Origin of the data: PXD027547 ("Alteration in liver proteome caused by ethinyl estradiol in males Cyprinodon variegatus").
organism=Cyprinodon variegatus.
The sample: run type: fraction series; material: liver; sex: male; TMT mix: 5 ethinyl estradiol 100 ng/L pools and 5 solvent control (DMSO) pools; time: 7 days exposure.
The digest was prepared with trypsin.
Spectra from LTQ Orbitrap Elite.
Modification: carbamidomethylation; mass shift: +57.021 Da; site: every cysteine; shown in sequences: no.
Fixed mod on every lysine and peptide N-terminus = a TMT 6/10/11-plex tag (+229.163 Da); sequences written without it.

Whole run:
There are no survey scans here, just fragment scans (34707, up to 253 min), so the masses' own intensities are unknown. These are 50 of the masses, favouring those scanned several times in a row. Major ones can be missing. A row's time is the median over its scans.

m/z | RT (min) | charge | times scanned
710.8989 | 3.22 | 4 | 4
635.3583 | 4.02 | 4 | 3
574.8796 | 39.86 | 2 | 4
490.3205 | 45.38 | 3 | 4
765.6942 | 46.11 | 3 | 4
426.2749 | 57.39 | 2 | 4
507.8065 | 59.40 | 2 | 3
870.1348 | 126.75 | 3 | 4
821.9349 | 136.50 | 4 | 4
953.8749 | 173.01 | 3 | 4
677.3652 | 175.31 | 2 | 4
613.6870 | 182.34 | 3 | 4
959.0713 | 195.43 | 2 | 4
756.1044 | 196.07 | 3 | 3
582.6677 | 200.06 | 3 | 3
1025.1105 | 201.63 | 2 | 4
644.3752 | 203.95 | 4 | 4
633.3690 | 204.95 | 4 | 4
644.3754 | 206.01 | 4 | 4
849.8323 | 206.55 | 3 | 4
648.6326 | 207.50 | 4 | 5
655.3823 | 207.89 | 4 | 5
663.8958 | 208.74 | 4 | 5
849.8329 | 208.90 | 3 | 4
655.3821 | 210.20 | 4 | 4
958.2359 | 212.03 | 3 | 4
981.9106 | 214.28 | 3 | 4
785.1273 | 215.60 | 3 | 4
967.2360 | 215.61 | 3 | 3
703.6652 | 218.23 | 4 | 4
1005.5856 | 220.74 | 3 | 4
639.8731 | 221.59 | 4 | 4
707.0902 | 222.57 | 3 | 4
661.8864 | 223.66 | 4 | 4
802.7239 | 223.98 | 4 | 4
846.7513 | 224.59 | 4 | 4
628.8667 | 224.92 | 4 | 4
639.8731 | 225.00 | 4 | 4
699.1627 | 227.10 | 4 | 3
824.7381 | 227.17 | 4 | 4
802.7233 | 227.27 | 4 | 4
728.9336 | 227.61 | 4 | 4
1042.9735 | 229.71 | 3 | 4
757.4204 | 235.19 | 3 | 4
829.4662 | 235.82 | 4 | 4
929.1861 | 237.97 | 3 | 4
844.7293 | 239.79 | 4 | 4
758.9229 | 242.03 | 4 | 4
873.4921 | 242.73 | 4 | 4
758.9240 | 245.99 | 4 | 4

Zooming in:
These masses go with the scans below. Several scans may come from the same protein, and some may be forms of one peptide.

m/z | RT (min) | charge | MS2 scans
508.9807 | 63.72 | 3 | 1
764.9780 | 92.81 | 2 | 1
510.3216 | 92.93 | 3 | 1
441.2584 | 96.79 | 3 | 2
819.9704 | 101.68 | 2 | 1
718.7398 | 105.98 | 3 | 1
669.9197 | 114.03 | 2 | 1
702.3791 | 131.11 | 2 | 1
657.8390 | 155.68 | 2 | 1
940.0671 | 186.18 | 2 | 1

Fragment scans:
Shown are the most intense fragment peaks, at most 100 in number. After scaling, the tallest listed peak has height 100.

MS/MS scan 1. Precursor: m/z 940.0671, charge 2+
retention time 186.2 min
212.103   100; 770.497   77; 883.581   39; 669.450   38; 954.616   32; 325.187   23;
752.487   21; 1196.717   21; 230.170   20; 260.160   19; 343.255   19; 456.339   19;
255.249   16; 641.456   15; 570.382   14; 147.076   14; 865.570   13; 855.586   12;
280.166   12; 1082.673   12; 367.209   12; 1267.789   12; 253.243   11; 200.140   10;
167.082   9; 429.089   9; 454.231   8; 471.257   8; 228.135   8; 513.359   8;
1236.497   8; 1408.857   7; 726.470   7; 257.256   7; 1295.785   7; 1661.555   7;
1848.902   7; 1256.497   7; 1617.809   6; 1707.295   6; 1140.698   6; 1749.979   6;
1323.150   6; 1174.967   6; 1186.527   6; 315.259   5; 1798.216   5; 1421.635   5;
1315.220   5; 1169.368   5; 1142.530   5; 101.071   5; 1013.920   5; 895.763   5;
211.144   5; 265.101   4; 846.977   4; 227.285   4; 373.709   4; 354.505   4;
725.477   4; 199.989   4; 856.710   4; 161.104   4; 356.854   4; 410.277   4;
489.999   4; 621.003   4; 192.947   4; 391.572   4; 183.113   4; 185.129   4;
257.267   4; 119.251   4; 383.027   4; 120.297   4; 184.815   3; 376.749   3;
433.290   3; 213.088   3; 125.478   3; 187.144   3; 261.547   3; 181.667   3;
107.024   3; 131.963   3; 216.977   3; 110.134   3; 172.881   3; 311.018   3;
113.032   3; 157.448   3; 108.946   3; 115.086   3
Candidate: LLGGVTIAQGGVLPNIQ
Certainty: near certain, 99%
From: Histone H2A (A0A3Q2CXV7)
Ion assignments: int. PN = 212.103; b(6) = 770.497; b(7) = 883.581; b(5) = 669.450; b(8) = 954.616; int. LPN = 325.187; b(6)-H2O = 752.487; b(11) = 1196.717; intact tag = 230.170; y(2) = 260.160; b(1) = 343.255; b(2) = 456.339; a(5) = 641.456; b(4) = 570.382; y(1) = 147.076; b(7)-H2O = 865.570; a(7) = 855.586; b(9) = 1082.673; a(12) = 1267.789; int. NI-CO = 200.140; y(4)-NH3 = 454.231; y(4) = 471.257; int. NI = 228.135; b(3) = 513.359; b(13) = 1408.857; b(12) = 1295.785; a(1) = 315.259; immonium Q = 101.071; int. LP = 211.144; int. IA = 185.129

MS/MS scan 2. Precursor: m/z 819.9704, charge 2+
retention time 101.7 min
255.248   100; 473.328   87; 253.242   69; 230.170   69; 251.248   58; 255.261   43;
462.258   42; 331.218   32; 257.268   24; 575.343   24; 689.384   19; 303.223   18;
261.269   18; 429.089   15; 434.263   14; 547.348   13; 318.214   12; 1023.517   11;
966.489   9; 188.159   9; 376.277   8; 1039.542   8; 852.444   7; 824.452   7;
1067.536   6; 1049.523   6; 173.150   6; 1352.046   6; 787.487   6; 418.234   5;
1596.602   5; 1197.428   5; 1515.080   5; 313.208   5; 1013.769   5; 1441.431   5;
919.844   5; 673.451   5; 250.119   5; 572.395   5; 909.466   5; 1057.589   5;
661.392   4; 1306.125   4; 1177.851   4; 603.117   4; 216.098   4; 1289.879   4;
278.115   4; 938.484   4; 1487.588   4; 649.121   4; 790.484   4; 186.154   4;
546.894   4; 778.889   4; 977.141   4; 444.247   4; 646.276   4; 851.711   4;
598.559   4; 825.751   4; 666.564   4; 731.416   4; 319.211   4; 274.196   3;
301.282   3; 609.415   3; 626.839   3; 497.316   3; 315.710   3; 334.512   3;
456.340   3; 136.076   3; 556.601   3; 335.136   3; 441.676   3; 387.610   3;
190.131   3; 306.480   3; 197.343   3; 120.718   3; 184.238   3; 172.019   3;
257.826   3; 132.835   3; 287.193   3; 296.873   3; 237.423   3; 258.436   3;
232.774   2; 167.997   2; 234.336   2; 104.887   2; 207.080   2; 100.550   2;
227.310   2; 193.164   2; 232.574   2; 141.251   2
Candidate: TMINYGGTVPK
Certainty: near certain, 99%
From: SEC14-like lipid binding 7 (A0A3Q2DXC8)
Ion assignments: y(2) = 473.328; intact tag = 230.170; b(2) = 462.258; b(1) = 331.218; b(3) = 575.343; b(4) = 689.384; a(1) = 303.223; a(2) = 434.263; a(3) = 547.348; b(7) = 966.489; y(1) = 376.277; a(8) = 1039.542; b(5) = 852.444; a(5) = 824.452; b(8) = 1067.536; b(8)-H2O = 1049.523; y(6) = 787.487; y(4) = 673.451; y(3) = 572.395; b(6) = 909.466; a(4) = 661.392; int. GGT = 216.098; int. YGG = 278.115; b(2)-H2O = 444.247; immonium Y = 136.076; int. NYG = 335.136

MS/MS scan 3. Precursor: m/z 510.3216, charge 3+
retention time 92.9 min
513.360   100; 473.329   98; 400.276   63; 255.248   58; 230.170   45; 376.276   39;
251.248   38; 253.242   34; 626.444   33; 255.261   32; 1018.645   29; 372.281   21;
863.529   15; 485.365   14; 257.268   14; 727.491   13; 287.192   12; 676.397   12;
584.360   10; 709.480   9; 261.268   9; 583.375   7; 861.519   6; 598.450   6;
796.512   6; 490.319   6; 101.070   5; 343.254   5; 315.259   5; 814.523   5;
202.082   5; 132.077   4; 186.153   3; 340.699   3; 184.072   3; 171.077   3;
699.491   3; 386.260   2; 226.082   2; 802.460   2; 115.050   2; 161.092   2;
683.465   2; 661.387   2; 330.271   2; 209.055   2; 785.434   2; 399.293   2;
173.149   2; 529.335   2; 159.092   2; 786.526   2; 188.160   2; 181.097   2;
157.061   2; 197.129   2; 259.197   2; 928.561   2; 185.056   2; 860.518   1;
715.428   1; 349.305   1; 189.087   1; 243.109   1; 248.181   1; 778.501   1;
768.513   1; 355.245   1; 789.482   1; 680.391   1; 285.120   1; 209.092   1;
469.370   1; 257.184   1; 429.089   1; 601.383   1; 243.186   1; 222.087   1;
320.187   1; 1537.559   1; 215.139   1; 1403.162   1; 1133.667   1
Candidate: GIIITSNQPK
Certainty: near certain, 99%
From: Enoyl-CoA delta isomerase 1, mitochondrial (A0A3Q2DX51)
Ion assignments: b(3) = 513.360; y(2) = 473.329; b(2) = 400.276; intact tag = 230.170; y(1) = 376.276; b(4) = 626.444; a(2) = 372.281; a(3) = 485.365; b(5) = 727.491; b(1) = 287.192; y(3)-NH3 = 584.360; b(5)-H2O = 709.480; y(3)-H2O = 583.375; a(4) = 598.450; b(6)-H2O = 796.512; immonium Q = 101.070; b(6) = 814.523; int. SN = 202.082; int. SN-H2O = 184.072; int. TS-H2O = 171.077; a(5) = 699.491; y(5) = 802.460; int. TS-CO = 161.092; y(5)-NH3 = 785.434; a(6) = 786.526; int. IT-H2O = 197.129; a(1) = 259.197; b(7) = 928.561; y(4) = 715.428; int. TS = 189.087; int. NQ = 243.109; y(3) = 601.383; int. IT = 215.139

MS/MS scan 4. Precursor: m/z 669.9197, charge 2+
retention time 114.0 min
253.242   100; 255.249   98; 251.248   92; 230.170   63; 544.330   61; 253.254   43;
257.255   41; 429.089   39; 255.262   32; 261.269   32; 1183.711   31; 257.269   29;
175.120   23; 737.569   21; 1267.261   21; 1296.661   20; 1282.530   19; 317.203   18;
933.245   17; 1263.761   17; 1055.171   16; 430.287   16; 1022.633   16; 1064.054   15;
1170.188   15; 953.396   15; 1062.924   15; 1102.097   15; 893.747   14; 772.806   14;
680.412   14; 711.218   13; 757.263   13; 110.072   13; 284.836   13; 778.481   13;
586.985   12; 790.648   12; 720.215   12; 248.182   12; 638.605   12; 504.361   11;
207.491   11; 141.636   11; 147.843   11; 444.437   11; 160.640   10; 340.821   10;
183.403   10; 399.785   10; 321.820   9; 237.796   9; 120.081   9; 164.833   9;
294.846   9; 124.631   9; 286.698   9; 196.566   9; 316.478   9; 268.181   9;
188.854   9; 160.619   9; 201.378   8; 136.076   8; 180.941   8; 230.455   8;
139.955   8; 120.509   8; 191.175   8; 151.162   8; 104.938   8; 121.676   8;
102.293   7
Candidate: SLNPPLTIVR
Certainty: long shot, 30%
From: E3 ubiquitin-protein ligase (A0A3Q2EC61), if the peptide is right
Ion assignments: intact tag = 230.170; b(3) = 544.330; y(1) = 175.120; b(1) = 317.203; b(2) = 430.287; y(9) = 1022.633; y(7)-NH3 = 778.481

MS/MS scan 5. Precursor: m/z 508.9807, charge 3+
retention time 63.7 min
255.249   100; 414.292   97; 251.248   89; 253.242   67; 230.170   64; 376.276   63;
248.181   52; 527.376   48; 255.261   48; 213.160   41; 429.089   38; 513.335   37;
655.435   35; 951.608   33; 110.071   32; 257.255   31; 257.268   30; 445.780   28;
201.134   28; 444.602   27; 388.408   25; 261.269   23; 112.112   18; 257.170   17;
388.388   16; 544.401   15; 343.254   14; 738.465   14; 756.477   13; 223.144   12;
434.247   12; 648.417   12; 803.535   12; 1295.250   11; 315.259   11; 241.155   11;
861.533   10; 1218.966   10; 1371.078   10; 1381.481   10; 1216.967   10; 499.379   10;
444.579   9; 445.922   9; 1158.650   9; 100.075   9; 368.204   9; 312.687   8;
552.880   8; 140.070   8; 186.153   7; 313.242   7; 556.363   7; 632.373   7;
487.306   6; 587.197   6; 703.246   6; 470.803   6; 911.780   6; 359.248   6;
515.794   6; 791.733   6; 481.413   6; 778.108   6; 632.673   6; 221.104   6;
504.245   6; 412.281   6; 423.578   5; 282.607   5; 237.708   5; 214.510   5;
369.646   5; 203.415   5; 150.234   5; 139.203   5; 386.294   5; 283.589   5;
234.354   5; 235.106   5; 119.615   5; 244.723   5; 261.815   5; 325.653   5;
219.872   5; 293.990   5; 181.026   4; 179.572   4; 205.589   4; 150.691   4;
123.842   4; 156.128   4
Candidate: IAIQTQQHK
Certainty: near certain, 99%
From: Translocase of outer mitochondrial membrane 40 homolog (yeast) (A0A3Q2D2V1)
Ion assignments: b(2) = 414.292; intact tag = 230.170; y(1) = 376.276; b(3) = 527.376; y(2) = 513.335; b(4) = 655.435; immonium H = 110.071; y(2)^2 = 257.170; b(1) = 343.254; b(5)-H2O = 738.465; b(5) = 756.477; a(1) = 315.259; a(3) = 499.379; y(3)-NH3^2 = 312.687; y(1)-NH3 = 359.248; a(2) = 386.294

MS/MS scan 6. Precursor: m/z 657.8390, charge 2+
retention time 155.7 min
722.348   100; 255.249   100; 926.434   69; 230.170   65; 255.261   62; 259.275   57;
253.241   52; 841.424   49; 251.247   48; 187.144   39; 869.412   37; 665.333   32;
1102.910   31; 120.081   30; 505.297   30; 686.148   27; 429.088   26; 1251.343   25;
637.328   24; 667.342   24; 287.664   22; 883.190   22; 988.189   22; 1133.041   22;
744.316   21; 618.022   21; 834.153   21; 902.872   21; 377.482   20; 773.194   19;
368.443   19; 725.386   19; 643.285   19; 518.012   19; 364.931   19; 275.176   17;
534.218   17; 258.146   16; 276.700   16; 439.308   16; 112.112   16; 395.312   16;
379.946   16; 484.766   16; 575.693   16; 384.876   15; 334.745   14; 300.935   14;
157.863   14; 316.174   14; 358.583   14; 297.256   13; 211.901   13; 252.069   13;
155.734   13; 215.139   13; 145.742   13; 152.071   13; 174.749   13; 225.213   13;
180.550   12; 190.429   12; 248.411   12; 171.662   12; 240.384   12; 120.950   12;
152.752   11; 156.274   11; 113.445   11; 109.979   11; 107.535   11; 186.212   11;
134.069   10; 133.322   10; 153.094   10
Candidate: FQCGFGVTIG
Certainty: very likely, 95%
From: Translocase of outer mitochondrial membrane 40 homolog (yeast) (A0A3Q2D2V1)
Ion assignments: b(4) = 722.348; b(6) = 926.434; intact tag = 230.170; a(5) = 841.424; b(5) = 869.412; b(3) = 665.333; immonium F = 120.081; b(2) = 505.297; a(3) = 637.328

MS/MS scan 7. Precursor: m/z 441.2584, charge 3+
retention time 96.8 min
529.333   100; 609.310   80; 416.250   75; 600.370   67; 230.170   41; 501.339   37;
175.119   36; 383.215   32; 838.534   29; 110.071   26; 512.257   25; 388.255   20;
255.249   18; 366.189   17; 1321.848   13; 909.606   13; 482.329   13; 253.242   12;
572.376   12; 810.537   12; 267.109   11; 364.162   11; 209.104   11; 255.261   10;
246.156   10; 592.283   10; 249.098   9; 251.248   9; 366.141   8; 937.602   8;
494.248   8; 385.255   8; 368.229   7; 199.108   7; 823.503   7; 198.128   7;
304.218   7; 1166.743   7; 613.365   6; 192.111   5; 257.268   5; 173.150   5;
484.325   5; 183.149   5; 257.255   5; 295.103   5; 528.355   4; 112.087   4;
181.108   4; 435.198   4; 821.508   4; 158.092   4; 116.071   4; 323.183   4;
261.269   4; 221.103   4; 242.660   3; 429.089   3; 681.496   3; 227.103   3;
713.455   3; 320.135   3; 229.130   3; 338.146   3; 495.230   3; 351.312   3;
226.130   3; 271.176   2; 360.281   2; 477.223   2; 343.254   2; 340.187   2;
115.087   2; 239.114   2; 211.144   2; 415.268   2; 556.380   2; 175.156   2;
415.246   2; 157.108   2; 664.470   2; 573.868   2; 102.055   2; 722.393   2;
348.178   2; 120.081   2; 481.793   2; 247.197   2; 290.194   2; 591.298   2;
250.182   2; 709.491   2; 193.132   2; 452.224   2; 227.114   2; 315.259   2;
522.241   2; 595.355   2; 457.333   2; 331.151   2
Candidate: WLAIPEHAR
Certainty: near certain, 99%
From: Enoyl-CoA delta isomerase 1, mitochondrial (A0A3Q2DX51)
Ion assignments: b(2) = 529.333; y(5) = 609.310; b(1) = 416.250; b(3) = 600.370; intact tag = 230.170; a(2) = 501.339; y(1) = 175.119; y(3) = 383.215; immonium H = 110.071; y(4) = 512.257; a(1) = 388.255; y(3)-NH3 = 366.189; a(3) = 572.376; int. EH = 267.109; int. PEH = 364.162; int. HA = 209.104; y(2) = 246.156; y(5)-NH3 = 592.283; int. EH-H2O = 249.098; y(4)-H2O = 494.248; int. PE-CO = 199.108; y(3)^2 = 192.111; int. IP-CO = 183.149; immonium R-NH3 = 112.087; int. HA-CO = 181.108; int. PEHA = 435.198; y(1)-NH3 = 158.092; int. PE = 227.103; b(4) = 713.455; int. EHA-H2O = 320.135; y(2)-NH3 = 229.130; int. EHA = 338.146; y(4)-NH3 = 495.230; int. IPE = 340.187; int. EH-CO = 239.114; int. IP = 211.144; y(1)-H2O = 157.108; immonium E = 102.055; y(6) = 722.393; y(5)-H2O = 591.298

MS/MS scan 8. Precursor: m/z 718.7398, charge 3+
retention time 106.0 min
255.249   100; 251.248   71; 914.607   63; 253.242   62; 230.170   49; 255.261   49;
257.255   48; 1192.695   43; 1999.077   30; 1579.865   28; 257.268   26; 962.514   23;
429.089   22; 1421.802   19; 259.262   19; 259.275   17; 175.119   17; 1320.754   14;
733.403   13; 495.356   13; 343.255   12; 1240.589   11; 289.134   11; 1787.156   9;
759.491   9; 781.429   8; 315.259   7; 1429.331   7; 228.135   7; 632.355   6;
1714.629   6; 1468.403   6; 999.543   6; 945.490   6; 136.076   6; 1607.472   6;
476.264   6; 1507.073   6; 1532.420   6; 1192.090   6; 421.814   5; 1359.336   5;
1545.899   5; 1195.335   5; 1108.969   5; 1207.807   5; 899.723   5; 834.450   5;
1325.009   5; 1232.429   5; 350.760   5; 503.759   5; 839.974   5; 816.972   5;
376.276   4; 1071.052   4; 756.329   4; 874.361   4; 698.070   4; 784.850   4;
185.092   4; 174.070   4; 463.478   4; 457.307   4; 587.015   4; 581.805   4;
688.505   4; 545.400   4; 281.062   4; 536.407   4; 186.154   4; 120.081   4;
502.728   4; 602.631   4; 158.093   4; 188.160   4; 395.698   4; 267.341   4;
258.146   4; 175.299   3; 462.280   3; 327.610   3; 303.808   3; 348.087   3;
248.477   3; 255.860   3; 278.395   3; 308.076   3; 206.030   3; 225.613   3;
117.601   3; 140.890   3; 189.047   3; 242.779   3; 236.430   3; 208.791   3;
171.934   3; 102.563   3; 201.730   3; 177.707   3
Candidate: IKVDYDQTTGVAVMR
Certainty: near certain, 99%
From: Enoyl-CoA delta isomerase 1, mitochondrial (A0A3Q2DX51)
Ion assignments: b(4) = 914.607; intact tag = 230.170; b(6) = 1192.695; b(10) = 1579.865; y(9) = 962.514; b(8) = 1421.802; y(1) = 175.119; b(7) = 1320.754; y(7) = 733.403; b(1) = 343.255; y(11) = 1240.589; y(2)-NH3 = 289.134; b(10)-H2O^2 = 781.429; a(1) = 315.259; int. GVA = 228.135; y(6) = 632.355; y(9)-NH3 = 945.490; immonium Y = 136.076; y(4) = 476.264; y(8) = 834.450; b(2)^2 = 350.760; b(11)^2 = 839.974; y(1)-NH3 = 158.093; int. TGV = 258.146

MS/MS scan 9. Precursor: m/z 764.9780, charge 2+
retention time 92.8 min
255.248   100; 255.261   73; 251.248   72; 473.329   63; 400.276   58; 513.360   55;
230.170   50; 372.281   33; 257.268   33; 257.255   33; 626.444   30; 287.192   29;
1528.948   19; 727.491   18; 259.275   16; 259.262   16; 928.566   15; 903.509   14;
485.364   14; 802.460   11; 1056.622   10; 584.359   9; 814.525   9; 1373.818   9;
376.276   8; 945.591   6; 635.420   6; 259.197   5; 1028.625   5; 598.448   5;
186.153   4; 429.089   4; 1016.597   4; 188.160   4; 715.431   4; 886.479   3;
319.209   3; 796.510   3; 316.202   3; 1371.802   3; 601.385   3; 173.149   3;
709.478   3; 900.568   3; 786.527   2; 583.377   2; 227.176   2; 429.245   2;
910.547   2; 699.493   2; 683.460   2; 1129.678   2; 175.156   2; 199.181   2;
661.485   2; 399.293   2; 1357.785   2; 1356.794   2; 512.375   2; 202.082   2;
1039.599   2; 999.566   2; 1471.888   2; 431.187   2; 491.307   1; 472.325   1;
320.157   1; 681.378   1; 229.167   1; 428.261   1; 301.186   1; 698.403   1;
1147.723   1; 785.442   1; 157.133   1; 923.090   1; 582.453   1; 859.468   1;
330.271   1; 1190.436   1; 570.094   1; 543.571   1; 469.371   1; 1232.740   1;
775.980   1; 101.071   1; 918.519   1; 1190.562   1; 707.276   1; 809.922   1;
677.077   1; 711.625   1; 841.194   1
Same neutral mass as scan 3, at another charge and at about the same time. Recurring here: scan 3's b(5), b(6), b(7), y(1), y(2), y(3), y(4) and y(5).
Candidate: GIIITSNQPK
Certainty: near certain, 99%
From: Enoyl-CoA delta isomerase 1, mitochondrial (A0A3Q2DX51)
Ion assignments: y(2) = 473.329; b(2) = 400.276; b(3) = 513.360; intact tag = 230.170; a(2) = 372.281; b(4) = 626.444; b(1) = 287.192; precursor = 1528.948; b(5) = 727.491; b(7) = 928.566; y(6) = 903.509; a(3) = 485.364; y(5) = 802.460; b(8) = 1056.622; y(3)-NH3 = 584.359; b(6) = 814.525; y(1) = 376.276; a(1) = 259.197; a(8) = 1028.625; a(4) = 598.448; y(7) = 1016.597; y(4) = 715.431; y(6)-NH3 = 886.479; b(6)-H2O = 796.510; y(3) = 601.385; b(5)-H2O = 709.478; a(7) = 900.568; a(6) = 786.527; y(3)-H2O = 583.377; int. II = 227.176; b(7)-H2O = 910.547; a(5) = 699.493; y(8) = 1129.678; int. II-CO = 199.181; int. SN = 202.082; b(8)-NH3 = 1039.599; y(7)-NH3 = 999.566; int. TSNQ = 431.187; y(4)-NH3 = 698.403; y(5)-NH3 = 785.442; immonium Q = 101.071

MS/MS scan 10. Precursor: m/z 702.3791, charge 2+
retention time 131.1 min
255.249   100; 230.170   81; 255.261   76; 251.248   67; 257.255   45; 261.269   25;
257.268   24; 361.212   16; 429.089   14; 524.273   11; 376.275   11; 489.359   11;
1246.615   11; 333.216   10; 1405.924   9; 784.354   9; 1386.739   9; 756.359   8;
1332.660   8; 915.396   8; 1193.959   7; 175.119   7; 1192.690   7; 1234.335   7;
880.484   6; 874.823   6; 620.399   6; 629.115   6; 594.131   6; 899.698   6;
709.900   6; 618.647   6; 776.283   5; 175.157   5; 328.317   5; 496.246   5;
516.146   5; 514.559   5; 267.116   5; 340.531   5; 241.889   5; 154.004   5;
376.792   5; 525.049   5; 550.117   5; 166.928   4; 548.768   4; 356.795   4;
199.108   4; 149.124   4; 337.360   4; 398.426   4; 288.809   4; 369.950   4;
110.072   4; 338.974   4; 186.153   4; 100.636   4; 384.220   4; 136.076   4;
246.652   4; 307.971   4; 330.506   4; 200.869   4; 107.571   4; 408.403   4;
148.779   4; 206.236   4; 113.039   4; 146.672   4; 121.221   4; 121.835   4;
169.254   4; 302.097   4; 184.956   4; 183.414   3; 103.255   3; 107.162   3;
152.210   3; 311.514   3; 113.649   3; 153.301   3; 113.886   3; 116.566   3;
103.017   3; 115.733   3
Candidate: MYMEMLK
Certainty: very likely, 90%
From: Enoyl-CoA delta isomerase 1, mitochondrial (A0A3Q2DX51)
Ion assignments: intact tag = 230.170; b(1) = 361.212; b(2) = 524.273; y(1) = 376.275; y(2) = 489.359; a(1) = 333.216; b(4) = 784.354; a(4) = 756.359; b(5) = 915.396; y(5) = 880.484; y(3) = 620.399; immonium Y = 136.076

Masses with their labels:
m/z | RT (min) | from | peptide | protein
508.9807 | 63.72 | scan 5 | IAIQTQQHK | Translocase of outer mitochondrial membrane 40 homolog (yeast) (A0A3Q2D2V1)
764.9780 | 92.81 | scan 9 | GIIITSNQPK | Enoyl-CoA delta isomerase 1, mitochondrial (A0A3Q2DX51)
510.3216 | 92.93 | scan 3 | GIIITSNQPK | Enoyl-CoA delta isomerase 1, mitochondrial (A0A3Q2DX51)
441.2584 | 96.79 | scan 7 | WLAIPEHAR | Enoyl-CoA delta isomerase 1, mitochondrial (A0A3Q2DX51)
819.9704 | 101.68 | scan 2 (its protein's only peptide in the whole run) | TMINYGGTVPK | SEC14-like lipid binding 7 (A0A3Q2DXC8) (rests on one peptide)
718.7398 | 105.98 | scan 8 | IKVDYDQTTGVAVMR | Enoyl-CoA delta isomerase 1, mitochondrial (A0A3Q2DX51)
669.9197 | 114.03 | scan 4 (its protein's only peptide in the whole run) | SLNPPLTIVR (only a guess) | E3 ubiquitin-protein ligase (A0A3Q2EC61), if the peptide is right (rests on one peptide)
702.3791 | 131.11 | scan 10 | MYMEMLK | Enoyl-CoA delta isomerase 1, mitochondrial (A0A3Q2DX51)
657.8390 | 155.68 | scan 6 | FQCGFGVTIG | Translocase of outer mitochondrial membrane 40 homolog (yeast) (A0A3Q2D2V1)
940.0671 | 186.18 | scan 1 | LLGGVTIAQGGVLPNIQ | Histone H2A (A0A3Q2CXV7)

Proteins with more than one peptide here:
- Scans 3, 7, 8, 9 and 10: 4 peptides of Enoyl-CoA delta isomerase 1, mitochondrial (A0A3Q2DX51). These scans cover residues 41-55, 87-96, 237-245 and 286-292 of its 296 residues.
- Scans 5 and 6: 2 peptides of Translocase of outer mitochondrial membrane 40 homolog (yeast) (A0A3Q2D2V1). These scans cover residues 157-165 and 333-342 of its 342 residues.